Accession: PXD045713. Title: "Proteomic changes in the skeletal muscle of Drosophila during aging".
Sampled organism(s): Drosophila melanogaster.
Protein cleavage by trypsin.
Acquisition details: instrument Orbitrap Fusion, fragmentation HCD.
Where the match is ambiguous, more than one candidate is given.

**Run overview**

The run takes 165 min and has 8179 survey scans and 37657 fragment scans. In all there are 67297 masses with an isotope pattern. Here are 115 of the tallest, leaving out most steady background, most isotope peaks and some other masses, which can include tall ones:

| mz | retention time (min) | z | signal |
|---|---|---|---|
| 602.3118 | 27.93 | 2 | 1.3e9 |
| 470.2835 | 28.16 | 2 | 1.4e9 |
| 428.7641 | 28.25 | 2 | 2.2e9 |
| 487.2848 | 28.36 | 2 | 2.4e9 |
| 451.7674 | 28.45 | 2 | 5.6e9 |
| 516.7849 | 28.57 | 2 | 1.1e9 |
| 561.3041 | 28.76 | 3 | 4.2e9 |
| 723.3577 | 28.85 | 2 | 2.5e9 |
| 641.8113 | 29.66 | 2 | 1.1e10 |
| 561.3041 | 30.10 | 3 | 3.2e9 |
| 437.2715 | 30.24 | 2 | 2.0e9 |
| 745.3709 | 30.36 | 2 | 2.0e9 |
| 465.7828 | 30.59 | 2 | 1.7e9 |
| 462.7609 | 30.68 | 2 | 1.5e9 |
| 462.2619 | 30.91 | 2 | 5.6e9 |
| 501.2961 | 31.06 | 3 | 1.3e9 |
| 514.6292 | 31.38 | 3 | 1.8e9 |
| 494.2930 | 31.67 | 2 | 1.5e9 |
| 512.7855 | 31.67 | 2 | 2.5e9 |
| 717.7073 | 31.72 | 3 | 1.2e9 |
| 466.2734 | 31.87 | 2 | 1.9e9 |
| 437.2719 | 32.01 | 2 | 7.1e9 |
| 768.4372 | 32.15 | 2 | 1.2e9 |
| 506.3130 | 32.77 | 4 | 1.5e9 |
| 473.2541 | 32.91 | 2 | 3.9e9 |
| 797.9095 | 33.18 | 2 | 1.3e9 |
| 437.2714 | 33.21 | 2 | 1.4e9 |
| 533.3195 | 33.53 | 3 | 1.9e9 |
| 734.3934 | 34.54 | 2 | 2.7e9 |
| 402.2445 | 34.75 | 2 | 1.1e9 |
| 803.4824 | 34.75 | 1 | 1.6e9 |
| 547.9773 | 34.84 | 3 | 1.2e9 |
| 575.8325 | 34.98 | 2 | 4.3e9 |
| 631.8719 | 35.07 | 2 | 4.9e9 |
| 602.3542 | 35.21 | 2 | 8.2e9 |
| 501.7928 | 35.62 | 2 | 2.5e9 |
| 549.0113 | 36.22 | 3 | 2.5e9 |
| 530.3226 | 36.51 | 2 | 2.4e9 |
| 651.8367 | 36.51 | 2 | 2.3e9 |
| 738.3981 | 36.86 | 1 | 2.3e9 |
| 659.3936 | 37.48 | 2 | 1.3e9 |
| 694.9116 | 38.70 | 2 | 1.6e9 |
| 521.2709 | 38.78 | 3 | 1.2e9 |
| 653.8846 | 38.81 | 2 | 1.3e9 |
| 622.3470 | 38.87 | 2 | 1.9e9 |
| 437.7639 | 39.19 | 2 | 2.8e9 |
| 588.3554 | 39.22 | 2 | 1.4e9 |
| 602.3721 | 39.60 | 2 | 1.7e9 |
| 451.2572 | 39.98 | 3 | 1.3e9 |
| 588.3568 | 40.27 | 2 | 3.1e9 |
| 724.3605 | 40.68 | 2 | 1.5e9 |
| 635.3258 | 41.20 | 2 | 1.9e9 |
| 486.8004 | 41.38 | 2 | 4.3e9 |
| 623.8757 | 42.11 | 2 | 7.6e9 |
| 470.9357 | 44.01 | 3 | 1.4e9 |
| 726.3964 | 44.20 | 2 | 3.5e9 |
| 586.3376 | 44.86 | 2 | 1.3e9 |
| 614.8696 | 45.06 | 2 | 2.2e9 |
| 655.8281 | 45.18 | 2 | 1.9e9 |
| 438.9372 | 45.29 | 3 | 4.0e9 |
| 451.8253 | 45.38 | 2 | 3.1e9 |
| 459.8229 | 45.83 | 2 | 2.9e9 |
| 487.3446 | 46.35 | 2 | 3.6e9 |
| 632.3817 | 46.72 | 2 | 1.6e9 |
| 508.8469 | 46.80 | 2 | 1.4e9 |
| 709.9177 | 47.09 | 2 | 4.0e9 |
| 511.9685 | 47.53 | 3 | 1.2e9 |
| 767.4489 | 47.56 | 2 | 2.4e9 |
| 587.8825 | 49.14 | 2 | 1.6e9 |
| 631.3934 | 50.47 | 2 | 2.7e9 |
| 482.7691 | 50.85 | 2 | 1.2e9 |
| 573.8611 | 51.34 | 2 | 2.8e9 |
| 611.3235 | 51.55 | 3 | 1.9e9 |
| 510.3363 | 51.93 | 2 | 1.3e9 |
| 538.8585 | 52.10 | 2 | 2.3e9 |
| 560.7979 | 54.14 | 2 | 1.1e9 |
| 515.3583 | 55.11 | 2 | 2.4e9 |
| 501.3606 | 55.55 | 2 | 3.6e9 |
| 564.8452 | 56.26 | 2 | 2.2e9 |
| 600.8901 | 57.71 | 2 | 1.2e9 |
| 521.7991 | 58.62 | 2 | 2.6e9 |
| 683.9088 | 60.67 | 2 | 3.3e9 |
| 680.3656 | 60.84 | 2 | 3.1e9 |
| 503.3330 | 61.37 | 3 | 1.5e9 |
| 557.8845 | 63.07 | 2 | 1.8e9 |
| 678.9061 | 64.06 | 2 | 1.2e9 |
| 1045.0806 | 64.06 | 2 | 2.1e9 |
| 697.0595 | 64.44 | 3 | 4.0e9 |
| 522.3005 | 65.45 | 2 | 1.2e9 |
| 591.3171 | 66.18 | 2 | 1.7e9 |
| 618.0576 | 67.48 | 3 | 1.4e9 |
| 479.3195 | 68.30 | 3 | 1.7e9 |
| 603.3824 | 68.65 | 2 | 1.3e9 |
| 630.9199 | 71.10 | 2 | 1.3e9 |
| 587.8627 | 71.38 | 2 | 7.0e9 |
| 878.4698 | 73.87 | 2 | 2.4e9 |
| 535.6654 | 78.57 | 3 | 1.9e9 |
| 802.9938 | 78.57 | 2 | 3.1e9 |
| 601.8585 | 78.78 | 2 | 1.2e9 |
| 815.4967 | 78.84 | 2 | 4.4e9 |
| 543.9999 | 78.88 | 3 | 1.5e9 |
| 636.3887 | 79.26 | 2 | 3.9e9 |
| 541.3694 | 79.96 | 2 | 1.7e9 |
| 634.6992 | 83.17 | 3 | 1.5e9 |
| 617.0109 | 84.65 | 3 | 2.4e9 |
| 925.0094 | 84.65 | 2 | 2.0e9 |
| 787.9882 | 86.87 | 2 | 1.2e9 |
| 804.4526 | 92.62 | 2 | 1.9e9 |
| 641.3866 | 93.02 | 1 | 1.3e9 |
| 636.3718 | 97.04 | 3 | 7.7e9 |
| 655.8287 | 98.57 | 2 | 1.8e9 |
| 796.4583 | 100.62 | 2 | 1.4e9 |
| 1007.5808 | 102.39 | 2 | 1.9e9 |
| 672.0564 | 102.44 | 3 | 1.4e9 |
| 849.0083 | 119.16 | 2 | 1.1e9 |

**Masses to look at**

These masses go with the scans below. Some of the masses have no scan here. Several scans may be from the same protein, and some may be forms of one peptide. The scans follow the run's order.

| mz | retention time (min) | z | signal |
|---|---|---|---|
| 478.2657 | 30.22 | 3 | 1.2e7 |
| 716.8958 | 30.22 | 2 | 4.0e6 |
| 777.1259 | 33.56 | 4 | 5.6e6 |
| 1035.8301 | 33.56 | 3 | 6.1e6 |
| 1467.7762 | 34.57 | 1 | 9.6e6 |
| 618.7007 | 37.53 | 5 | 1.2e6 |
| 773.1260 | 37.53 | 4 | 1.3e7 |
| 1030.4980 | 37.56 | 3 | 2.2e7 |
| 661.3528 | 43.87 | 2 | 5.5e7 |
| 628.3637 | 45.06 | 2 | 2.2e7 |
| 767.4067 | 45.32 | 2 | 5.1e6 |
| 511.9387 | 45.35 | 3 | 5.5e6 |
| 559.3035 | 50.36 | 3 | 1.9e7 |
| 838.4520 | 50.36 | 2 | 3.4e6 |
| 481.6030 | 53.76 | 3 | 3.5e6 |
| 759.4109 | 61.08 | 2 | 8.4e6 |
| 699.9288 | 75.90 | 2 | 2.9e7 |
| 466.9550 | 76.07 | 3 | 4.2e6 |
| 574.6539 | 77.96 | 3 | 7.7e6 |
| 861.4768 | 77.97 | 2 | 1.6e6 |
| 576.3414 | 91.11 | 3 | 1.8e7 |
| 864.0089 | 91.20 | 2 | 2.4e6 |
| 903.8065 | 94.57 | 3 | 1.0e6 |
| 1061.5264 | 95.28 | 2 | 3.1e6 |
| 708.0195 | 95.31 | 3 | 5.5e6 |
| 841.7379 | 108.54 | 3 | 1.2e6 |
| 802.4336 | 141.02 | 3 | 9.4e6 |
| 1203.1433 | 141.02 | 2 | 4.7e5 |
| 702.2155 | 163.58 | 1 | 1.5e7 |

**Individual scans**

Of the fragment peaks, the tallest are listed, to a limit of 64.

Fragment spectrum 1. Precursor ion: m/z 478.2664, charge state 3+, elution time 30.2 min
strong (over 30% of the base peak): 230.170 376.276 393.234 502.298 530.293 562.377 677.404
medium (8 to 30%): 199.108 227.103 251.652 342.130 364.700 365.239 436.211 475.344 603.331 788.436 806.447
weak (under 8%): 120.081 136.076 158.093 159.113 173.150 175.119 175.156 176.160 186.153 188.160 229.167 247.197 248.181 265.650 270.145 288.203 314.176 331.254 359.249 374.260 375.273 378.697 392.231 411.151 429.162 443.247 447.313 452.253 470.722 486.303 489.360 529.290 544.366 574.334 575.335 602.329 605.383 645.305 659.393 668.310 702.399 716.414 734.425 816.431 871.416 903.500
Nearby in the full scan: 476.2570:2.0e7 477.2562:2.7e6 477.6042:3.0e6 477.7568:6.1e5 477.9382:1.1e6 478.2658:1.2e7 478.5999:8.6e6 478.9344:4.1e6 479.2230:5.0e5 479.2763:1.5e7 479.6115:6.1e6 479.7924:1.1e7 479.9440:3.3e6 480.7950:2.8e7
Best candidate: (+229.16)-YHPEDSVK(+229.16), 0.99
From: Serrate RNA effector molecule homolog (Ars2, Q9V9K7)
Annotation:
  376.276 y1 +K(+229.16)
  475.344 y2 +V
  562.377 y3 +S
  677.404 y4 +D
  806.447 y5 +E
  903.500 y6 +P
  452.253 y6^2+
  393.234 b1 +(+229.16)-Y
  530.293 b2 +H
  265.650 b2^2+
  314.176 b3^2+ +P
  378.697 b4^2+ +E
  871.416 b5 +D
  436.211 b5^2+
  359.249 y1-17
  544.366 y3-18
  659.393 y4-18
  788.436 y5-18
  443.247 y6-18^2+
  470.722 b6-18^2+
  365.239 a1
  502.298 a2
  199.108 internal PE-28
  227.103 internal PE
  342.130 internal PED
  429.162 internal PEDS
  136.076 Imm-Y
  230.170 intact tag

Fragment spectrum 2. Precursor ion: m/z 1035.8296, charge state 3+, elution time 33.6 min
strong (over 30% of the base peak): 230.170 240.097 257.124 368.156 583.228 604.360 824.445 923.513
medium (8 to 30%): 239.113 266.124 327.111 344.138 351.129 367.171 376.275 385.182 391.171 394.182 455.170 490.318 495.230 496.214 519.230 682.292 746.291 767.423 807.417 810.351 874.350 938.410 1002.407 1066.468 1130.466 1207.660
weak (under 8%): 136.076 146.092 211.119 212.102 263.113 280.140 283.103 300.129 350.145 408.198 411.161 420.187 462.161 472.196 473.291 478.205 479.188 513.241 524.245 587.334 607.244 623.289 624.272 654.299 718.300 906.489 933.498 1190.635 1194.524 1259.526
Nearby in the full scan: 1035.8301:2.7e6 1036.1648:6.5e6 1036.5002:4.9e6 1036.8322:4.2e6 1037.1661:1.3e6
Best candidate: (+42.01)-M(+15.99)HQQYQQQQQQQQQGNLVGYNNK(+229.16), 0.98
From: Uncharacterized protein, isoform D (CG6982, A0A0B4LHK8)
Annotation:
  376.275 y1 +K(+229.16)
  490.318 y2 +N
  604.360 y3 +N
  767.423 y4 +Y
  824.445 y5 +G
  923.513 y6 +V
  1207.660 y9 +GNL
  327.111 b2 +(+42.01)-M(+15.99)H
  455.170 b3 +Q
  583.228 b4 +Q
  746.291 b5 +Y
  874.350 b6 +Q
  1002.407 b7 +Q
  1130.466 b8 +Q
  473.291 y2-17
  587.334 y3-17
  807.417 y5-17
  906.489 y6-17
  1190.635 y9-17
  263.113 b2-64
  391.171 b3-64
  519.230 b4-64
  682.292 b5-64
  810.351 b6-64
  938.410 b7-64
  1066.468 b8-64
  1194.524 b9-64
  718.300 a5
  257.124 internal QQ
  266.124 internal HQ
  300.129 internal QGN
  385.182 internal QQQ
  394.182 internal HQQ
  420.187 internal QQY
  513.241 internal QQQQ
  136.076 Imm-Y
  230.170 intact tag

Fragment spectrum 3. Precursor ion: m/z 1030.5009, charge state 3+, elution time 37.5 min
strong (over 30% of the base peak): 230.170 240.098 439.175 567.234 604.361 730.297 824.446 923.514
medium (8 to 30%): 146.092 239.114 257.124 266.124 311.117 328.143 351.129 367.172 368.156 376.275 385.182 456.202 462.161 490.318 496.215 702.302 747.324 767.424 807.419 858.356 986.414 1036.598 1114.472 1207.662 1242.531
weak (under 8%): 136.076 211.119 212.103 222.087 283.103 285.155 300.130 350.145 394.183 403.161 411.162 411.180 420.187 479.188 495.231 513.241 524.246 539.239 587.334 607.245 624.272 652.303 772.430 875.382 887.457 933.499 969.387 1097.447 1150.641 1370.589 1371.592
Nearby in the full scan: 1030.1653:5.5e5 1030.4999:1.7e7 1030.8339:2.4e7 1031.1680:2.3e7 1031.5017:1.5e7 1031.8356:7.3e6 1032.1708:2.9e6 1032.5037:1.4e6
Compared with scan 2, the neutral mass is about 15.99 Da lighter. Shared peaks include that scan's y1, y2, y3, y4, y5, y6 and y9. Shifted by that mass: scan 2's b2 to 311.117, b3 to 439.175, b4 to 567.234, b5 to 730.297, b6 to 858.356.
Best candidate: (+42.01)-MHQQYQQQQQQQQQGNLVGYNNK(+229.16), 0.99
From: Uncharacterized protein, isoform D (CG6982, A0A0B4LHK8)
Annotation:
  376.275 y1 +K(+229.16)
  490.318 y2 +N
  604.361 y3 +N
  767.424 y4 +Y
  824.446 y5 +G
  923.514 y6 +V
  1036.598 y7 +L
  1150.641 y8 +N
  1207.662 y9 +G
  311.117 b2 +(+42.01)-MH
  439.175 b3 +Q
  567.234 b4 +Q
  730.297 b5 +Y
  858.356 b6 +Q
  986.414 b7 +Q
  1114.472 b8 +Q
  1242.531 b9 +Q
  1370.589 b10 +Q
  587.334 y3-17
  807.419 y5-17
  969.387 b7-17
  1097.447 b8-17
  411.180 a3
  539.239 a4
  702.302 a5
  257.124 internal QQ
  266.124 internal HQ
  285.155 internal GNL
  300.130 internal QGN
  385.182 internal QQQ
  394.183 internal HQQ
  420.187 internal QQY
  513.241 internal QQQQ
  136.076 Imm-Y
  230.170 intact tag
  1371.592 b10 13C

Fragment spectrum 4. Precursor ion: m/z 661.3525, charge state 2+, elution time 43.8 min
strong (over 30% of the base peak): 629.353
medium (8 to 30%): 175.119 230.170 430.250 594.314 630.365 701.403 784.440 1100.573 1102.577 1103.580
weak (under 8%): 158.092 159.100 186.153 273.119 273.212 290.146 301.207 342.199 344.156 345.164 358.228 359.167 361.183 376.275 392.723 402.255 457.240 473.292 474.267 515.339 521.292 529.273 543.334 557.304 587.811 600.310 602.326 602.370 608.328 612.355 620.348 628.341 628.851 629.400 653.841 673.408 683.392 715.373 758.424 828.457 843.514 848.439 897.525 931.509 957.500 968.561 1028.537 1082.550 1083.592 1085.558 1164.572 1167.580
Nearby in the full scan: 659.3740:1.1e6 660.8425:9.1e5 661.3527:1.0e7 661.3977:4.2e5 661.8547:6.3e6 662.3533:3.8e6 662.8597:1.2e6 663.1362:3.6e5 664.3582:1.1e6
Best candidate: (+229.16)-AELSAM(+15.99)LADR, 0.99
From: Cuticular protein 72Ec (Cpr72Ec, Q9VV46)
Annotation:
  175.119 y1 +R
  290.146 y2 +D
  361.183 y3 +A
  474.267 y4 +L
  301.207 b1 +(+229.16)-A
  430.250 b2 +E
  543.334 b3 +L
  630.365 b4 +S
  701.403 b5 +A
  848.439 b6 +M(+15.99)
  158.092 y1-17
  273.119 y2-17
  344.156 y3-17
  457.240 y4-17
  557.304 y5-64
  628.341 y6-64
  715.373 y7-64
  828.457 y8-64
  957.500 y9-64
  612.355 b4-18
  683.392 b5-18
  784.440 b6-64
  897.525 b7-64
  968.561 b8-64
  1083.592 b9-64
  273.212 a1
  402.255 a2
  515.339 a3
  602.370 a4
  673.408 a5
  629.353 parent-64^2+
  230.170 intact tag

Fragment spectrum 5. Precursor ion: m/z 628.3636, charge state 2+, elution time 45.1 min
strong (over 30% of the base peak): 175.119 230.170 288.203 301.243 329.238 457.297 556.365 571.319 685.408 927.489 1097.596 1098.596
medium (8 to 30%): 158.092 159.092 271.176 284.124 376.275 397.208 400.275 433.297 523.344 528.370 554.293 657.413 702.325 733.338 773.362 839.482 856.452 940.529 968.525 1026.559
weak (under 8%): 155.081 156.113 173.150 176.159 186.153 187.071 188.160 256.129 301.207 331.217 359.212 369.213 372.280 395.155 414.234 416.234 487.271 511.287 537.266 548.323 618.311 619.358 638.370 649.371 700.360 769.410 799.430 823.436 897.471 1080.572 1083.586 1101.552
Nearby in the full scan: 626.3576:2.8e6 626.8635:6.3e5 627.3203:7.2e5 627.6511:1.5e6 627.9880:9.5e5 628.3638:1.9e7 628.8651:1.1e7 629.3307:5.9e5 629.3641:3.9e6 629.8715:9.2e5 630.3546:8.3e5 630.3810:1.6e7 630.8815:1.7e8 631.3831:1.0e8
Best candidate: (+229.16)-VAGVEPGELR, 0.99
From: Nucleic-acid-binding protein from mobile element jockey (gag, P21330)
Annotation:
  175.119 y1 +R
  288.203 y2 +L
  571.319 y5 +PGE
  700.360 y6 +E
  799.430 y7 +V
  856.452 y8 +G
  927.489 y9 +A
  329.238 b1 +(+229.16)-V
  400.275 b2 +A
  457.297 b3 +G
  556.365 b4 +V
  685.408 b5 +E
  839.482 b7 +PG
  968.525 b8 +E
  158.092 y1-17
  271.176 y2-17
  554.293 y5-17
  301.243 a1
  372.280 a2
  528.370 a4
  657.413 a5
  940.529 a8
  619.358 parent-18^2+
  155.081 internal PG
  187.071 internal GE
  284.124 internal EPG
  397.208 internal PGEL
  230.170 intact tag

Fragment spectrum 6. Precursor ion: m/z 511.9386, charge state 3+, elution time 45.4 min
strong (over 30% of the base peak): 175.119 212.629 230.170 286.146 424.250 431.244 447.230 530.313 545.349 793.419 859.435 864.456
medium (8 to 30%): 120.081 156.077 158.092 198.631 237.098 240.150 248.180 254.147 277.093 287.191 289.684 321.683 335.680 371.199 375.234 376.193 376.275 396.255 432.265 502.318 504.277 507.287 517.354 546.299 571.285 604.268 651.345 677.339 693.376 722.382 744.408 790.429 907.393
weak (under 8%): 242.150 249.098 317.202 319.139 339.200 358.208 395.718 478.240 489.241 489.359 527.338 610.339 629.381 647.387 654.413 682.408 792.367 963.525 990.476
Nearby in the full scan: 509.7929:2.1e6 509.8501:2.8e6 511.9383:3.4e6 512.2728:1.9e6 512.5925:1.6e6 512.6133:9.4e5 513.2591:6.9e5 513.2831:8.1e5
Best candidate: (+229.16)-GHM(+15.99)VAAAFESLR, 0.99
From: GH07286p (Dmel\CG13850, Q9VD14)
Annotation:
  175.119 y1 +R
  375.234 y3 +SL
  504.277 y4 +E
  651.345 y5 +F
  722.382 y6 +A
  793.419 y7 +A
  864.456 y8 +A
  963.525 y9 +V
  287.191 b1 +(+229.16)-G
  424.250 b2 +H
  212.629 b2^2+
  571.285 b3 +M(+15.99)
  286.146 b3^2+
  335.680 b4^2+ +V
  371.199 b5^2+ +A
  158.092 y1-17
  358.208 y3-17
  507.287 b3-64
  396.255 a2
  242.150 internal VAA
  120.081 Imm-F
  230.170 intact tag

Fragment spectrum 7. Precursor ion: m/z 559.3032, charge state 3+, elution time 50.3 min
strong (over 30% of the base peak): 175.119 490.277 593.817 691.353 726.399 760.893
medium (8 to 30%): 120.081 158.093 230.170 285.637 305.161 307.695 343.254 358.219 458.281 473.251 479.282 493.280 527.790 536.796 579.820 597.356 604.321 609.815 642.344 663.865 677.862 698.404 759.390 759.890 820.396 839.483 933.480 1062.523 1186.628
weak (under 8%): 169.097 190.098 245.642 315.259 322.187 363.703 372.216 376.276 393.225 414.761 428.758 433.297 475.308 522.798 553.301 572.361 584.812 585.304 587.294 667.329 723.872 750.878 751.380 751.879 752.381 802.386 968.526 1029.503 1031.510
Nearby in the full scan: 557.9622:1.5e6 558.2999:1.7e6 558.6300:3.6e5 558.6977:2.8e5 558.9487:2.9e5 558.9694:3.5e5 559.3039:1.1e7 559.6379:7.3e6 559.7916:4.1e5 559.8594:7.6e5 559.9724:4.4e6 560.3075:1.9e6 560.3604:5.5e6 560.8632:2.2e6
Best candidate: (+229.16)-IDRELESNPAFR, 0.99
From: Probable maleylacetoacetate isomerase 2 (GstZ2, Q9VHD2)
Annotation:
  175.119 y1 +R
  322.187 y2 +F
  393.225 y3 +A
  490.277 y4 +P
  245.642 y4^2+
  604.321 y5 +N
  691.353 y6 +S
  820.396 y7 +E
  933.480 y8 +L
  1062.523 y9 +E
  609.815 y10^2+ +R
  667.329 y11^2+ +D
  343.254 b1 +(+229.16)-I
  458.281 b2 +D
  307.695 b3^2+ +R
  372.216 b4^2+ +E
  428.758 b5^2+ +L
  493.280 b6^2+ +E
  536.796 b7^2+ +S
  1186.628 b8 +N
  593.817 b8^2+
  642.344 b9^2+ +P
  677.862 b10^2+ +A
  158.093 y1-17
  305.161 y2-17
  473.251 y4-17
  587.294 y5-17
  802.386 y7-18
  597.356 b3-17
  726.399 b4-17
  363.703 b4-17^2+
  839.483 b5-17
  968.526 b6-17
  527.790 b7-18^2+
  584.812 b8-18^2+
  585.304 b8-17^2+
  315.259 a1
  553.301 parent-18^3+
  169.097 internal PA
  120.081 Imm-F
  230.170 intact tag

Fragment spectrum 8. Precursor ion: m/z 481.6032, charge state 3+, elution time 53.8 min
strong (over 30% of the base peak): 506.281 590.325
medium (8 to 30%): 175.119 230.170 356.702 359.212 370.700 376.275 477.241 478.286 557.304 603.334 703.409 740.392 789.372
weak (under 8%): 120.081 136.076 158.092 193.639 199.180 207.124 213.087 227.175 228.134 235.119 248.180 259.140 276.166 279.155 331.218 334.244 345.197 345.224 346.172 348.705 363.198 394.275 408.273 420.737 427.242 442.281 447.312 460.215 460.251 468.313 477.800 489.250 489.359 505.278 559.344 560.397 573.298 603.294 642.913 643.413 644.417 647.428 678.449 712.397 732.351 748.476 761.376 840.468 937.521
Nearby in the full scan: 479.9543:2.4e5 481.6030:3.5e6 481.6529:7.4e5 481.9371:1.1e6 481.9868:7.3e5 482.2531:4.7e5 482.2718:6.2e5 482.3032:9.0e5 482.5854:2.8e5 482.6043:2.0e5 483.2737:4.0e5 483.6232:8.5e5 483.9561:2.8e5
Best candidate: (+229.16)-EFPHILNSTR, 0.99
From: (S)-3-amino-2-methylpropionate transaminase (Gabat, Q8MYV0)
Annotation:
  175.119 y1 +R
  276.166 y2 +T
  363.198 y3 +S
  477.241 y4 +N
  590.325 y5 +L
  703.409 y6 +I
  840.468 y7 +H
  420.737 y7^2+
  937.521 y8 +P
  359.212 b1 +(+229.16)-E
  506.281 b2 +F
  603.334 b3 +P
  740.392 b4 +H
  370.700 b4^2+
  427.242 b5^2+ +I
  158.092 y1-17
  259.140 y2-17
  346.172 y3-17
  460.215 y4-17
  573.298 y5-17
  331.218 a1
  478.286 a2
  712.397 a4
  199.180 internal IL-28
  207.124 internal PH-28
  227.175 internal IL
  228.134 internal LN
  235.119 internal PH
  120.081 Imm-F
  230.170 intact tag

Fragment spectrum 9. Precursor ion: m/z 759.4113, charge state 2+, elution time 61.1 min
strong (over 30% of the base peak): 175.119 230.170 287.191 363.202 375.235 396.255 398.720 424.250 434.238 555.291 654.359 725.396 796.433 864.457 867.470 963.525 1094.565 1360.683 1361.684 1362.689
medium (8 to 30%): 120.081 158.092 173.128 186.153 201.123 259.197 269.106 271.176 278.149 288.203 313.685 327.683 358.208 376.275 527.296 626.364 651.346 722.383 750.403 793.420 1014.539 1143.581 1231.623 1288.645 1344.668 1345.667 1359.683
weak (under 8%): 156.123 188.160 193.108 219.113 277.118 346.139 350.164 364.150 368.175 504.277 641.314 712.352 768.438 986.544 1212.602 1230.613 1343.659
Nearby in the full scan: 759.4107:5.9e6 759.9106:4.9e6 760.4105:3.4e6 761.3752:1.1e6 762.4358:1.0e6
Against scan 6, the neutral mass is about 15.99 Da lighter. Shared peaks include that scan's y1, y3, y4, y5, y6, y7, y8 and y9. Shifted by that mass: that scan's b3 to 555.291.
Best candidate: (+229.16)-GHMVAAAFESLR, 0.99
From: GH07286p (Dmel\CG13850, Q9VD14)
Annotation:
  175.119 y1 +R
  288.203 y2 +L
  375.235 y3 +S
  504.277 y4 +E
  651.346 y5 +F
  722.383 y6 +A
  793.420 y7 +A
  864.457 y8 +A
  963.525 y9 +V
  1094.565 y10 +M
  1231.623 y11 +H
  287.191 b1 +(+229.16)-G
  424.250 b2 +H
  555.291 b3 +M
  654.359 b4 +V
  725.396 b5 +A
  796.433 b6 +A
  398.720 b6^2+
  867.470 b7 +A
  434.238 b7^2+
  1014.539 b8 +F
  1143.581 b9 +E
  1230.613 b10 +S
  158.092 y1-17
  271.176 y2-17
  358.208 y3-17
  1212.602 b10-18
  259.197 a1
  396.255 a2
  527.296 a3
  626.364 a4
  768.438 a6
  986.544 a8
  750.403 parent-18^2+
  173.128 internal SL-28
  201.123 internal SL
  219.113 internal AF
  269.106 internal HM
  277.118 internal FE
  346.139 internal FES-18
  364.150 internal FES
  368.175 internal HMV
  120.081 Imm-F
  230.170 intact tag

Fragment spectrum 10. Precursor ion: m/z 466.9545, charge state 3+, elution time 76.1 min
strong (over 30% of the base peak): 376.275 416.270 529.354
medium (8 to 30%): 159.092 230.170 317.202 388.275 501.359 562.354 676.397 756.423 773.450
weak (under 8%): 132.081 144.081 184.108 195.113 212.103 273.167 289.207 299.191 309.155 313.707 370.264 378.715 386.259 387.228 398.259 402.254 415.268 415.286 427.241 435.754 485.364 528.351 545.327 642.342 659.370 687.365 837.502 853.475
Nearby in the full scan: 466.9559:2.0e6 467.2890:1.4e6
Best candidate: (+229.16)-SVLPPNWK(+229.16), 0.99
From: Small ribosomal subunit protein uS15 (RpS13, Q03334)
Annotation:
  376.275 y1 +K(+229.16)
  562.354 y2 +W
  676.397 y3 +N
  773.450 y4 +P
  387.228 y4^2+
  435.754 y5^2+ +P
  317.202 b1 +(+229.16)-S
  416.270 b2 +V
  529.354 b3 +L
  837.502 b6 +PPN
  545.327 y2-17
  273.167 y2-17^2+
  659.370 y3-17
  756.423 y4-17
  378.715 y4-17^2+
  853.475 y5-17
  427.241 y5-17^2+
  398.259 b2-18
  289.207 a1
  388.275 a2
  501.359 a3
  184.108 internal PN-28
  195.113 internal PP
  212.103 internal PN
  309.155 internal PPN
  159.092 Imm-W
  230.170 intact tag

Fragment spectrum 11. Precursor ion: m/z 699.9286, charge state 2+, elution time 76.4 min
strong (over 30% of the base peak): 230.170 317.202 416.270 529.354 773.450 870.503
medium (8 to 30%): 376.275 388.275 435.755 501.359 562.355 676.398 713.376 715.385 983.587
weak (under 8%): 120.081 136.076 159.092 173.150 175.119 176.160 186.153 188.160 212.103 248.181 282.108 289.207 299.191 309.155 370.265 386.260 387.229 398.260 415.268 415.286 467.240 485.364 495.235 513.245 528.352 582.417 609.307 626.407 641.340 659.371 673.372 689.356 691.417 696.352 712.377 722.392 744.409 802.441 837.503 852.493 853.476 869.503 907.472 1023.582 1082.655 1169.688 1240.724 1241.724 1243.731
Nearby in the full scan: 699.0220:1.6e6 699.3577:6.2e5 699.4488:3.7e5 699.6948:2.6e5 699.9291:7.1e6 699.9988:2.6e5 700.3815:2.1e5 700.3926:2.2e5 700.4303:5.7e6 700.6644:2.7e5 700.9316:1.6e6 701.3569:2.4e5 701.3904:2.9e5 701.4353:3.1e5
The same neutral mass as scan 10, in a different charge state and at about the same time. The peaks in common include that scan's b3, b6, y1, y2, y3, y4, y4^2+ and y5^2+.
Best candidate: (+229.16)-SVLPPNWK(+229.16), 0.99
From: Small ribosomal subunit protein uS15 (RpS13, Q03334)
Annotation:
  376.275 y1 +K(+229.16)
  562.355 y2 +W
  676.398 y3 +N
  773.450 y4 +P
  387.229 y4^2+
  870.503 y5 +P
  435.755 y5^2+
  983.587 y6 +L
  1082.655 y7 +V
  317.202 b1 +(+229.16)-S
  416.270 b2 +V
  529.354 b3 +L
  626.407 b4 +P
  837.503 b6 +PN
  1023.582 b7 +W
  659.371 y3-17
  853.476 y5-17
  398.260 b2-18
  289.207 a1
  388.275 a2
  501.359 a3
  691.417 parent-17^2+
  212.103 internal PN
  309.155 internal PPN
  495.235 internal PPNW
  159.092 Imm-W
  230.170 intact tag

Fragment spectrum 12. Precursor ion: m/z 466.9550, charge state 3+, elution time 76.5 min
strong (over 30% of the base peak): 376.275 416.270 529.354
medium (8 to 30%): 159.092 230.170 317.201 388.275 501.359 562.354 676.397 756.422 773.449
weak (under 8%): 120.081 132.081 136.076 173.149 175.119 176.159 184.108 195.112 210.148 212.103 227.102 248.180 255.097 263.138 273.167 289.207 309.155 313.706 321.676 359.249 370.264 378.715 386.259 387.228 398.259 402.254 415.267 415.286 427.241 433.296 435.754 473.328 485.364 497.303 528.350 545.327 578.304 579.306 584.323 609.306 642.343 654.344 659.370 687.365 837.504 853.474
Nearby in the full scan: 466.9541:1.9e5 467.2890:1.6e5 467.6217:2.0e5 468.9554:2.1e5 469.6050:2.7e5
The same neutral mass as scan 11, in a different charge state and at about the same time. Shared peaks include that scan's b3, b6, y1, y2, y3, y4, y4^2+ and y5^2+.
Best candidate: (+229.16)-SVLPPNWK(+229.16), 0.99
From: Small ribosomal subunit protein uS15 (RpS13, Q03334)
Annotation:
  376.275 y1 +K(+229.16)
  562.354 y2 +W
  676.397 y3 +N
  773.449 y4 +P
  387.228 y4^2+
  435.754 y5^2+ +P
  317.201 b1 +(+229.16)-S
  416.270 b2 +V
  529.354 b3 +L
  837.504 b6 +PPN
  359.249 y1-17
  545.327 y2-17
  273.167 y2-17^2+
  659.370 y3-17
  756.422 y4-17
  378.715 y4-17^2+
  853.474 y5-17
  427.241 y5-17^2+
  398.259 b2-18
  289.207 a1
  388.275 a2
  501.359 a3
  184.108 internal PN-28
  195.112 internal PP
  212.103 internal PN
  309.155 internal PPN
  159.092 Imm-W
  230.170 intact tag

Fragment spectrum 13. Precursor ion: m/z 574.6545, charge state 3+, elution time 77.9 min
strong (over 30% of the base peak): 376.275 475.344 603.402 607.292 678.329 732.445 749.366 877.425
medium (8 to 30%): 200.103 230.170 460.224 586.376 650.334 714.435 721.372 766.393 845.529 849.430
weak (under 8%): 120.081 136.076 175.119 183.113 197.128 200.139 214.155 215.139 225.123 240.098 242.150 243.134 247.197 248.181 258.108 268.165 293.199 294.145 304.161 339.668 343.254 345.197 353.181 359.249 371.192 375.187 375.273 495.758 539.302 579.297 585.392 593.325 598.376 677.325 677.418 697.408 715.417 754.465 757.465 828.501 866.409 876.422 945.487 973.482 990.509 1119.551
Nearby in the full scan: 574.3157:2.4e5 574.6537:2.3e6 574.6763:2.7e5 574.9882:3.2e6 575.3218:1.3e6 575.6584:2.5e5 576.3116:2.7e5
Best candidate: (+229.16)-DDFAAQLEQVK(+229.16), 0.99
From: AT01533p (Tmem214, Q9VKM7)
Annotation:
  376.275 y1 +K(+229.16)
  475.344 y2 +V
  603.402 y3 +Q
  732.445 y4 +E
  845.529 y5 +L
  345.197 b1 +(+229.16)-D
  460.224 b2 +D
  607.292 b3 +F
  678.329 b4 +A
  749.366 b5 +A
  877.425 b6 +Q
  990.509 b7 +L
  1119.551 b8 +E
  359.249 y1-17
  585.392 y3-18
  586.376 y3-17
  714.435 y4-18
  715.417 y4-17
  828.501 y5-17
  973.482 b7-17
  579.297 a3
  650.334 a4
  721.372 a5
  849.430 a6
  200.103 internal AQ
  214.155 internal QL-28
  215.139 internal LE-28
  225.123 internal LE-18
  240.098 internal EQ-18
  242.150 internal QL
  243.134 internal LE
  258.108 internal EQ
  353.181 internal QLE-18
  371.192 internal QLE
  120.081 Imm-F
  230.170 intact tag

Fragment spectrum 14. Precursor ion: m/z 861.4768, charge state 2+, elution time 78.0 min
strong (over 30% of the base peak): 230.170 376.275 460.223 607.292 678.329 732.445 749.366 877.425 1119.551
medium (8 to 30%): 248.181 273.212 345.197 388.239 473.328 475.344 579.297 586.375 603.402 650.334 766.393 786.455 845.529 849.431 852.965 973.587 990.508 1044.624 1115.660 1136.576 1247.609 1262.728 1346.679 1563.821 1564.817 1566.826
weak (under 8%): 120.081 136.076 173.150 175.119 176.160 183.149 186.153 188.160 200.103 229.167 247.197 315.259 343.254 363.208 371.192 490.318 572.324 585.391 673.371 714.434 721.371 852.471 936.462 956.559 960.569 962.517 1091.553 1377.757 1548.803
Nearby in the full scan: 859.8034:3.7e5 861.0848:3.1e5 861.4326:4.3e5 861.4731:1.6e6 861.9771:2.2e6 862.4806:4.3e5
The same neutral mass as scan 13, at another charge and at about the same time. The peaks in common include scan 13's b6, b7, b8, y1, y2, y3, y4 and y5.
Best candidate: (+229.16)-DDFAAQLEQVK(+229.16), 0.99
From: AT01533p (Tmem214, Q9VKM7)
Annotation:
  376.275 y1 +K(+229.16)
  475.344 y2 +V
  603.402 y3 +Q
  732.445 y4 +E
  845.529 y5 +L
  973.587 y6 +Q
  1044.624 y7 +A
  1115.660 y8 +A
  1262.728 y9 +F
  1377.757 y10 +D
  345.197 b1 +(+229.16)-D
  460.223 b2 +D
  607.292 b3 +F
  678.329 b4 +A
  749.366 b5 +A
  877.425 b6 +Q
  990.508 b7 +L
  1119.551 b8 +E
  1247.609 b9 +Q
  1346.679 b10 +V
  585.391 y3-18
  586.375 y3-17
  714.434 y4-18
  956.559 y6-17
  579.297 a3
  650.334 a4
  721.371 a5
  849.431 a6
  962.517 a7
  1091.553 a8
  852.471 parent-18^2+
  852.965 parent-17^2+
  200.103 internal AQ
  371.192 internal QLE
  120.081 Imm-F
  230.170 intact tag

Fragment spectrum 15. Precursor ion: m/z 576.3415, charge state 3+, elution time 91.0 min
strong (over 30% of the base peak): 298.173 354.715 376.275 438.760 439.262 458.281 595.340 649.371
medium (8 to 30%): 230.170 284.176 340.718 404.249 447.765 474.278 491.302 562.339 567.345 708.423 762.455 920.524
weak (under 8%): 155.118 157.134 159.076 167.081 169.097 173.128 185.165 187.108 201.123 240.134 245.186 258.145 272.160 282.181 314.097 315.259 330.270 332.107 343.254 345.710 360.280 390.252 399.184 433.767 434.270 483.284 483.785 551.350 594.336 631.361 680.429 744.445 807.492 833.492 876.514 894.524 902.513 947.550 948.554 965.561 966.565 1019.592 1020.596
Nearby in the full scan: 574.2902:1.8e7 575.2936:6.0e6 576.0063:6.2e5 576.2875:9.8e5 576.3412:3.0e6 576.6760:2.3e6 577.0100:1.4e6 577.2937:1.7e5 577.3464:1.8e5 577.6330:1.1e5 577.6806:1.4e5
Best candidate: (+229.16)-LDHLVSALSADK(+229.16), 0.99
From: Crossveinless d (cv-d, Q9VF24)
Annotation:
  376.275 y1 +K(+229.16)
  491.302 y2 +D
  562.339 y3 +A
  649.371 y4 +S
  762.455 y5 +L
  833.492 y6 +A
  920.524 y7 +S
  1019.592 y8 +V
  343.254 b1 +(+229.16)-L
  458.281 b2 +D
  595.340 b3 +H
  298.173 b3^2+
  708.423 b4 +L
  354.715 b4^2+
  807.492 b5 +V
  404.249 b5^2+
  894.524 b6 +S
  447.765 b6^2+
  965.561 b7 +A
  483.284 b7^2+
  474.278 y2-17
  631.361 y4-18
  744.445 y5-18
  902.513 y7-18
  345.710 b4-18^2+
  876.514 b6-18
  438.760 b6-18^2+
  947.550 b7-18
  315.259 a1
  567.345 a3
  680.429 a4
  159.076 internal SA
  169.097 internal VS-18
  173.128 internal LS-28
  187.108 internal VS
  201.123 internal LS
  240.134 internal VSA-18
  258.145 internal VSA
  272.160 internal SAL
  230.170 intact tag
  439.262 b6-18^2+ 13C
  483.785 b7^2+ 13C
  948.554 b7-18 13C
  966.565 b7 13C
  1020.596 y8 13C

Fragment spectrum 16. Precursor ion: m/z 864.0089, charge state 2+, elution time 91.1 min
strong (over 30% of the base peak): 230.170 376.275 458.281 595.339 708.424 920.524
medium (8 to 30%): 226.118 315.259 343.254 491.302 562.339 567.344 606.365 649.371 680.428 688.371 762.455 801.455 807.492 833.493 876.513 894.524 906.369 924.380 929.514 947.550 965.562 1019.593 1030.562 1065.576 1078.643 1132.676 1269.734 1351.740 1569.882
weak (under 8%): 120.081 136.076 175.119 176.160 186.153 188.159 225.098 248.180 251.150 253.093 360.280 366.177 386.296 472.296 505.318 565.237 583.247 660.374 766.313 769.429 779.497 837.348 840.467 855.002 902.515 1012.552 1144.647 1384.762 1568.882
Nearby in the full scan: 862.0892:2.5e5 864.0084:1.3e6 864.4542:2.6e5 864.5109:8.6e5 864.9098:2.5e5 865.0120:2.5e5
Same neutral mass as scan 15, in a different charge state and at about the same time. The peaks in common include scan 15's y1, y2, y3, y4, y5, y6, y7 and y8.
Best candidate: (+229.16)-LDHLVSALSADK(+229.16), 0.99
From: Crossveinless d (cv-d, Q9VF24)
Annotation:
  376.275 y1 +K(+229.16)
  491.302 y2 +D
  562.339 y3 +A
  649.371 y4 +S
  762.455 y5 +L
  833.493 y6 +A
  920.524 y7 +S
  1019.593 y8 +V
  1132.676 y9 +L
  1269.734 y10 +H
  1384.762 y11 +D
  343.254 b1 +(+229.16)-L
  458.281 b2 +D
  595.339 b3 +H
  708.424 b4 +L
  807.492 b5 +V
  894.524 b6 +S
  965.562 b7 +A
  1078.643 b8 +L
  1351.740 b11 +SAD
  902.515 y7-18
  876.513 b6-18
  947.550 b7-18
  315.259 a1
  567.344 a3
  680.428 a4
  779.497 a5
  855.002 parent-18^2+
  225.098 internal DH-28
  251.150 internal HL
  253.093 internal DH
  366.177 internal DHL
  230.170 intact tag

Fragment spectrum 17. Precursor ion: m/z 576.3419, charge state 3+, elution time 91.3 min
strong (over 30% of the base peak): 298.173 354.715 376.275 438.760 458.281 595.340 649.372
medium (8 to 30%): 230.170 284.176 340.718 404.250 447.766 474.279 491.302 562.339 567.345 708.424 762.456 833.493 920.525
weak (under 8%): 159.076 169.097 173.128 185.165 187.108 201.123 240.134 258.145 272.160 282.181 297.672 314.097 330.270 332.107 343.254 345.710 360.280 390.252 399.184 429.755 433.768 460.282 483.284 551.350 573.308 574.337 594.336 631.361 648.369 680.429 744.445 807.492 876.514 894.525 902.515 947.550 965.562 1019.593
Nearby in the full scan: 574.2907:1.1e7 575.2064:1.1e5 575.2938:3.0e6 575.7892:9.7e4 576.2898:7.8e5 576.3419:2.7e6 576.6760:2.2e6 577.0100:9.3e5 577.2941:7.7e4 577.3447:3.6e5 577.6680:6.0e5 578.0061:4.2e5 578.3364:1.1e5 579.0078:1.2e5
Same neutral mass as scan 16, in a different charge state and at about the same time. Shared peaks include that scan's y1, y2, y3, y4, y5, y6, y7 and y8.
Best candidate: (+229.16)-LDHLVSALSADK(+229.16), 0.99
From: Crossveinless d (cv-d, Q9VF24)
Annotation:
  376.275 y1 +K(+229.16)
  491.302 y2 +D
  562.339 y3 +A
  649.372 y4 +S
  762.456 y5 +L
  833.493 y6 +A
  920.525 y7 +S
  1019.593 y8 +V
  343.254 b1 +(+229.16)-L
  458.281 b2 +D
  595.340 b3 +H
  298.173 b3^2+
  708.424 b4 +L
  354.715 b4^2+
  807.492 b5 +V
  404.250 b5^2+
  894.525 b6 +S
  447.766 b6^2+
  965.562 b7 +A
  483.284 b7^2+
  474.279 y2-17
  631.361 y4-18
  744.445 y5-18
  902.515 y7-18
  345.710 b4-18^2+
  876.514 b6-18
  438.760 b6-18^2+
  947.550 b7-18
  574.337 b9-18^2+
  567.345 a3
  680.429 a4
  159.076 internal SA
  169.097 internal VS-18
  173.128 internal LS-28
  187.108 internal VS
  201.123 internal LS
  240.134 internal VSA-18
  258.145 internal VSA
  272.160 internal SAL
  230.170 intact tag

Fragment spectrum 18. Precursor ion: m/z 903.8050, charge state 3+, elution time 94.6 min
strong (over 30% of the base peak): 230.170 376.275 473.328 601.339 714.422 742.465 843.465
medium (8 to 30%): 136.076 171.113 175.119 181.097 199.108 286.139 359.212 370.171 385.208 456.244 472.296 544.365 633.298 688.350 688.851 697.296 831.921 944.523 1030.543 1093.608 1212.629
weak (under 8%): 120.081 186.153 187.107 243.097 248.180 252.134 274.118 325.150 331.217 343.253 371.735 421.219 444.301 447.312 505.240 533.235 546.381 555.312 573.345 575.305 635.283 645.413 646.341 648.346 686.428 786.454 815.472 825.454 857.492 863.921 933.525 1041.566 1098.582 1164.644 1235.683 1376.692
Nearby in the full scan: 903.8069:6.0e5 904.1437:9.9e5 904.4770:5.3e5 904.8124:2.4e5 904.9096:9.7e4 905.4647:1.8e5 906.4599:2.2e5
Best candidate: (+229.16)-EIEIEPTGNYFGSVSDPTAPK(+229.16), 0.99
From: IP07647p (Dmel\CG13133, Q9VL41)
Annotation:
  376.275 y1 +K(+229.16)
  473.328 y2 +P
  544.365 y3 +A
  645.413 y4 +T
  742.465 y5 +P
  371.735 y5^2+
  857.492 y6 +D
  944.523 y7 +S
  359.212 b1 +(+229.16)-E
  472.296 b2 +I
  601.339 b3 +E
  714.422 b4 +I
  843.465 b5 +E
  1041.566 b7 +PT
  1098.582 b8 +G
  1212.629 b9 +N
  825.454 b5-18
  331.217 a1
  444.301 a2
  573.345 a3
  686.428 a4
  815.472 a5
  171.113 internal PT-28
  181.097 internal PT-18
  187.107 internal SV
  199.108 internal PT
  370.171 internal PTGN
  533.235 internal PTGNY
  120.081 Imm-F
  136.076 Imm-Y
  230.170 intact tag

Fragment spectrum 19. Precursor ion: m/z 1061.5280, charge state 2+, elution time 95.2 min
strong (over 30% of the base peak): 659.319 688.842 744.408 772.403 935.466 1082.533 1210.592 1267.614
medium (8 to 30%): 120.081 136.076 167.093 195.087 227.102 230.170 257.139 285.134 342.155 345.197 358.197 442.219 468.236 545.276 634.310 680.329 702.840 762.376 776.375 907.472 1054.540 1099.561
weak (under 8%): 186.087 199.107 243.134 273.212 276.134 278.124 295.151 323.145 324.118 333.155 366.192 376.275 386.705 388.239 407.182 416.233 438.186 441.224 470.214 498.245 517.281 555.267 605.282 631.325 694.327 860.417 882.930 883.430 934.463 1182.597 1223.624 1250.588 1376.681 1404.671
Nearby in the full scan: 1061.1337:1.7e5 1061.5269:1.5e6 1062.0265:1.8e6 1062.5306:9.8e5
Best candidate: (+229.16)-DAENIYFQGHFVNPEL, 0.99
From: Serpin 38F, isoform A (Spn38F, Q9VII7)
Annotation:
  358.197 y3 +PEL
  345.197 b1 +(+229.16)-D
  416.233 b2 +A
  545.276 b3 +E
  659.319 b4 +N
  772.403 b5 +I
  935.466 b6 +Y
  1082.533 b7 +F
  1210.592 b8 +Q
  1267.614 b9 +G
  1404.671 b10 +H
  702.840 b10^2+
  776.375 b11^2+ +F
  882.930 b13^2+ +VN
  243.134 y2-18
  1250.588 b9-17
  694.327 b10-17^2+
  388.239 a2
  517.281 a3
  631.325 a4
  744.408 a5
  907.472 a6
  1054.540 a7
  1182.597 a8
  1376.681 a10
  167.093 internal GH-28
  186.087 internal QG
  195.087 internal GH
  199.107 internal PE-28
  227.102 internal PE
  257.139 internal HF-28
  276.134 internal FQ
  285.134 internal HF
  323.145 internal QGH
  333.155 internal FQG
  342.155 internal GHF
  441.224 internal GHFV
  470.214 internal FQGH
  498.245 internal HFVN
  120.081 Imm-F
  136.076 Imm-Y
  230.170 intact tag
  883.430 b13^2+ 13C

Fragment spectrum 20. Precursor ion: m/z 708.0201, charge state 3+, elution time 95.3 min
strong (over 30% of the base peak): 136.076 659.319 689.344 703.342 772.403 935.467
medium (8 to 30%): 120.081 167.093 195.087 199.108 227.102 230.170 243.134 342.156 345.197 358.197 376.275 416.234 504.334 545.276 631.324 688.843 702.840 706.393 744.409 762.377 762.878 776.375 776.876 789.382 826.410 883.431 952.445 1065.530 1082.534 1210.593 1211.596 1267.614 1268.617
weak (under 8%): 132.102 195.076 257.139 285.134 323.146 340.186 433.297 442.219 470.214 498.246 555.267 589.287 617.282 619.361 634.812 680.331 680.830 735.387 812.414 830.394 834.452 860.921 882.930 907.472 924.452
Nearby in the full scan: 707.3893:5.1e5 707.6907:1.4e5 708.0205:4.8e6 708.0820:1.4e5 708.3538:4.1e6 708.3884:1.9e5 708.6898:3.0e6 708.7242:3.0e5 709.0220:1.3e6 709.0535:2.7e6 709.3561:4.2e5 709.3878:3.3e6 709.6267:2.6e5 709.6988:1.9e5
Same neutral mass as scan 19, in a different charge state and at about the same time. The peaks in common include that scan's b6, b7, b8, b9, b10^2+, b11^2+, b13^2+ and y3.
Best candidate: (+229.16)-DAENIYFQGHFVNPEL, 0.99
From: Serpin 38F, isoform A (Spn38F, Q9VII7)
Annotation:
  132.102 y1 +L
  358.197 y3 +PE
  345.197 b1 +(+229.16)-D
  416.234 b2 +A
  545.276 b3 +E
  659.319 b4 +N
  772.403 b5 +I
  935.467 b6 +Y
  1082.534 b7 +F
  1210.593 b8 +Q
  1267.614 b9 +G
  702.840 b10^2+ +H
  776.375 b11^2+ +F
  882.930 b13^2+ +VN
  243.134 y2-18
  340.186 y3-18
  631.324 a4
  744.409 a5
  907.472 a6
  167.093 internal GH-28
  195.087 internal GH
  199.108 internal PE-28
  227.102 internal PE
  257.139 internal HF-28
  285.134 internal HF
  323.146 internal QGH
  342.156 internal GHF
  470.214 internal FQGH
  498.246 internal HFVN
  120.081 Imm-F
  136.076 Imm-Y
  230.170 intact tag
  703.342 b10^2+ 13C
  776.876 b11^2+ 13C
  1211.596 b8 13C
  1268.617 b9 13C

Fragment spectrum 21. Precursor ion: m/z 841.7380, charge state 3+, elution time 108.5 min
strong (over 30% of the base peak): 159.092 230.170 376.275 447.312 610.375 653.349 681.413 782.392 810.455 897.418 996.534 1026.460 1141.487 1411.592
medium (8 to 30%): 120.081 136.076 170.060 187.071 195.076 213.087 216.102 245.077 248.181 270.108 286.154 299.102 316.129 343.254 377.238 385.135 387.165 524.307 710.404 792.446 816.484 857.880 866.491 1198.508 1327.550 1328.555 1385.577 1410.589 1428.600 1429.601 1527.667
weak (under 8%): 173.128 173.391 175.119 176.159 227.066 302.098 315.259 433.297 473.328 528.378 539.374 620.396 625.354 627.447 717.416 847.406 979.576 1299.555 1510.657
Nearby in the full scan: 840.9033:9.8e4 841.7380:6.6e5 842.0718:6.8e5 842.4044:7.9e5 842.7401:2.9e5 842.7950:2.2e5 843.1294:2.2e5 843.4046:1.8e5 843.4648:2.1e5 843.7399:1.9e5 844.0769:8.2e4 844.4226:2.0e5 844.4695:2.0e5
Best candidate: (+229.16)-FFEEDEDGETVWEAYAK(+229.16), 0.99
From: Nuclear factor NF-kappa-B p110 subunit (Rel, Q94527)
Annotation:
  376.275 y1 +K(+229.16)
  447.312 y2 +A
  610.375 y3 +Y
  681.413 y4 +A
  810.455 y5 +E
  996.534 y6 +W
  377.238 b1 +(+229.16)-F
  524.307 b2 +F
  653.349 b3 +E
  782.392 b4 +E
  897.418 b5 +D
  1026.460 b6 +E
  1141.487 b7 +D
  1198.508 b8 +G
  1327.550 b9 +E
  1428.600 b10 +T
  1527.667 b11 +V
  792.446 y5-18
  1410.589 b10-18
  625.354 a3
  1299.555 a9
  187.071 internal GE
  227.066 internal ED-18
  245.077 internal ED
  286.154 internal VW
  302.098 internal EDG
  316.129 internal WE
  387.165 internal WEA
  120.081 Imm-F
  136.076 Imm-Y
  159.092 Imm-W
  230.170 intact tag
  1328.555 b9 13C
  1411.592 b10-18 13C

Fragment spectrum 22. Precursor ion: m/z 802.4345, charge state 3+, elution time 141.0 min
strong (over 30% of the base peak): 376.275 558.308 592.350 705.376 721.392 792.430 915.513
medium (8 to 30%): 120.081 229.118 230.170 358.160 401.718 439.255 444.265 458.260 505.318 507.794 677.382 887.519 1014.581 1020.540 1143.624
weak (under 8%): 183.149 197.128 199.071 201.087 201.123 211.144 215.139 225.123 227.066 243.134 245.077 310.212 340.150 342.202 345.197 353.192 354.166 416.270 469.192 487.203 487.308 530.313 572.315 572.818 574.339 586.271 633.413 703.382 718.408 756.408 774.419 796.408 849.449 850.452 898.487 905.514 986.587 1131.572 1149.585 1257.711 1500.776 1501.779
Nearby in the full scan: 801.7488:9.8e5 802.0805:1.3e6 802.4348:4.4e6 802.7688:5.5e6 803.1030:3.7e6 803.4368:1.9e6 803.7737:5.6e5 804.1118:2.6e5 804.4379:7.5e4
Best candidate: (+229.16)-DVNFPLVELEDIAESEK(+229.16), 0.99
From: Uncharacterized protein, isoform A (CG18499, Q9VKQ0)
Annotation:
  376.275 y1 +K(+229.16)
  505.318 y2 +E
  592.350 y3 +S
  721.392 y4 +E
  792.430 y5 +A
  905.514 y6 +I
  1020.540 y7 +D
  1149.585 y8 +E
  345.197 b1 +(+229.16)-D
  444.265 b2 +V
  558.308 b3 +N
  705.376 b4 +F
  915.513 b6 +PL
  1014.581 b7 +V
  1143.624 b8 +E
  1500.776 b11 +LED
  487.308 y2-18
  574.339 y3-18
  703.382 y4-18
  774.419 y5-18
  1131.572 y8-18
  898.487 b6-17
  416.270 a2
  530.313 a3
  677.382 a4
  887.519 a6
  986.587 a7
  183.149 internal PL-28
  201.087 internal AE
  201.123 internal VE-28
  211.144 internal PL
  215.139 internal EL-28
  225.123 internal EL-18
  227.066 internal ED-18
  229.118 internal VE
  243.134 internal EL
  245.077 internal ED
  310.212 internal PLV
  340.150 internal LED-18
  342.202 internal LVE
  358.160 internal LED
  439.255 internal PLVE
  487.203 internal ELED
  120.081 Imm-F
  230.170 intact tag
  1501.779 b11 13C

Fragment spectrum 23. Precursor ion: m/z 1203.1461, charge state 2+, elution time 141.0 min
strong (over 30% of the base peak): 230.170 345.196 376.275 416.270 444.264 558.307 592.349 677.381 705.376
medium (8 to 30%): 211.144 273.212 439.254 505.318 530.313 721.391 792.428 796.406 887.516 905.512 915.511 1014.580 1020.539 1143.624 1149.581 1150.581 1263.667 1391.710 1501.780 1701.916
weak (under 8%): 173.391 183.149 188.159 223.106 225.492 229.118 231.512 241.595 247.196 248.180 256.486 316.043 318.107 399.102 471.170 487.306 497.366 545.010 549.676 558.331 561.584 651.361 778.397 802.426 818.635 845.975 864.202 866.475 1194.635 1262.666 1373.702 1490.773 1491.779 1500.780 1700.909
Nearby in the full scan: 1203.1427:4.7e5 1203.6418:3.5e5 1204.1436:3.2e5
The same neutral mass as scan 22, at another charge and at about the same time. Shared peaks include that scan's y1, y2, y3, y4, y5, y6, y7 and y8.
Best candidate: (+229.16)-DVNFPLVELEDIAESEK(+229.16), 0.99
From: Uncharacterized protein, isoform A (CG18499, Q9VKQ0)
Annotation:
  376.275 y1 +K(+229.16)
  505.318 y2 +E
  592.349 y3 +S
  721.391 y4 +E
  792.428 y5 +A
  905.512 y6 +I
  1020.539 y7 +D
  1149.581 y8 +E
  1262.666 y9 +L
  1391.710 y10 +E
  1490.773 y11 +V
  1700.909 y13 +PL
  345.196 b1 +(+229.16)-D
  444.264 b2 +V
  558.307 b3 +N
  705.376 b4 +F
  802.426 b5 +P
  915.511 b6 +L
  1014.580 b7 +V
  1143.624 b8 +E
  1500.780 b11 +LED
  487.306 y2-18
  1373.702 y10-18
  416.270 a2
  530.313 a3
  677.381 a4
  887.516 a6
  1194.635 parent-17^2+
  183.149 internal PL-28
  211.144 internal PL
  229.118 internal VE
  439.254 internal PLVE
  230.170 intact tag
  1150.581 y8 13C
  1491.779 y11 13C

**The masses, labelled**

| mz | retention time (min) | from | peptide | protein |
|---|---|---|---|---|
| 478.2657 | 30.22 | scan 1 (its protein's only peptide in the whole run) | (+229.16)-YHPEDSVK(+229.16) | Ars2 (rests on one peptide) |
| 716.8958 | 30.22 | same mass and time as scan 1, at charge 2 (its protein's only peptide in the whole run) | (+229.16)-YHPEDSVK(+229.16) | Ars2 (rests on one peptide) |
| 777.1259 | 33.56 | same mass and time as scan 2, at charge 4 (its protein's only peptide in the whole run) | (+42.01)-M(+15.99)HQQYQQQQQQQQQGNLVGYNNK(+229.16) | Uncharacterized protein, isoform D (A0A0B4LHK8) (rests on one peptide) |
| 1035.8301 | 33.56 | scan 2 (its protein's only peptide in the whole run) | (+42.01)-M(+15.99)HQQYQQQQQQQQQGNLVGYNNK(+229.16) | Uncharacterized protein, isoform D (A0A0B4LHK8) (rests on one peptide) |
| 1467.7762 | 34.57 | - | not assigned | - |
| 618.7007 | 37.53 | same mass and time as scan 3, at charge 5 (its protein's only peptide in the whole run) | (+42.01)-MHQQYQQQQQQQQQGNLVGYNNK(+229.16) | Uncharacterized protein, isoform D (A0A0B4LHK8) (rests on one peptide) |
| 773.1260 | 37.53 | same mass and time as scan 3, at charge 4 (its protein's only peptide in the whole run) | (+42.01)-MHQQYQQQQQQQQQGNLVGYNNK(+229.16) | Uncharacterized protein, isoform D (A0A0B4LHK8) (rests on one peptide) |
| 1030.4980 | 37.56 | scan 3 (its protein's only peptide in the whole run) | (+42.01)-MHQQYQQQQQQQQQGNLVGYNNK(+229.16) | Uncharacterized protein, isoform D (A0A0B4LHK8) (rests on one peptide) |
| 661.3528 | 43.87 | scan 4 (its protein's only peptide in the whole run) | (+229.16)-AELSAM(+15.99)LADR | Cpr72Ec (rests on one peptide) |
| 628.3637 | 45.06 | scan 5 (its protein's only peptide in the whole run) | (+229.16)-VAGVEPGELR | gag (rests on one peptide) |
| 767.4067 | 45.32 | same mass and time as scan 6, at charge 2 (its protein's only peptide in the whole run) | (+229.16)-GHM(+15.99)VAAAFESLR | GH07286p (Q9VD14) (rests on one peptide) |
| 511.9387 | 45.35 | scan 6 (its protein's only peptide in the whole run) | (+229.16)-GHM(+15.99)VAAAFESLR | GH07286p (Q9VD14) (rests on one peptide) |
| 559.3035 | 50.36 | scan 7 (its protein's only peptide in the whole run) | (+229.16)-IDRELESNPAFR | GstZ2 (rests on one peptide) |
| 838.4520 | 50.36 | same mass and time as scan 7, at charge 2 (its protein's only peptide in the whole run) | (+229.16)-IDRELESNPAFR | GstZ2 (rests on one peptide) |
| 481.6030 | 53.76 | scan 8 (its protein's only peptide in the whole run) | (+229.16)-EFPHILNSTR | Gabat (rests on one peptide) |
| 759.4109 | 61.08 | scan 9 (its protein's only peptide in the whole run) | (+229.16)-GHMVAAAFESLR | GH07286p (Q9VD14) (rests on one peptide) |
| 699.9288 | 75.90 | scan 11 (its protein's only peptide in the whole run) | (+229.16)-SVLPPNWK(+229.16) | RpS13 (rests on one peptide) |
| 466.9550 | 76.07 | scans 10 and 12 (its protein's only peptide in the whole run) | (+229.16)-SVLPPNWK(+229.16) | RpS13 (rests on one peptide) |
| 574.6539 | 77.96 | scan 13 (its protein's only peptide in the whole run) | (+229.16)-DDFAAQLEQVK(+229.16) | Tmem214 (rests on one peptide) |
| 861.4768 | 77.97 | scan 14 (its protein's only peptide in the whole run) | (+229.16)-DDFAAQLEQVK(+229.16) | Tmem214 (rests on one peptide) |
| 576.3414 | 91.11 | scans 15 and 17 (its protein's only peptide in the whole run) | (+229.16)-LDHLVSALSADK(+229.16) | cv-d (rests on one peptide) |
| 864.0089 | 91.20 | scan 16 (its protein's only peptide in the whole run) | (+229.16)-LDHLVSALSADK(+229.16) | cv-d (rests on one peptide) |
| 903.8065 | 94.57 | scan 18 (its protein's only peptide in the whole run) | (+229.16)-EIEIEPTGNYFGSVSDPTAPK(+229.16) | IP07647p (Q9VL41) (rests on one peptide) |
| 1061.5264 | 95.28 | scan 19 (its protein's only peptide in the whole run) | (+229.16)-DAENIYFQGHFVNPEL | Spn38F (rests on one peptide) |
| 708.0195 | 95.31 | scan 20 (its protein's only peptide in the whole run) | (+229.16)-DAENIYFQGHFVNPEL | Spn38F (rests on one peptide) |
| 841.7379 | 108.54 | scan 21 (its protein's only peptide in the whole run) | (+229.16)-FFEEDEDGETVWEAYAK(+229.16) | Rel (rests on one peptide) |
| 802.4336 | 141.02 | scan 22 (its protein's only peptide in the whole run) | (+229.16)-DVNFPLVELEDIAESEK(+229.16) | Uncharacterized protein, isoform A (Q9VKQ0) (rests on one peptide) |
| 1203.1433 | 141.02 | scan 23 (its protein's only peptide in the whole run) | (+229.16)-DVNFPLVELEDIAESEK(+229.16) | Uncharacterized protein, isoform A (Q9VKQ0) (rests on one peptide) |
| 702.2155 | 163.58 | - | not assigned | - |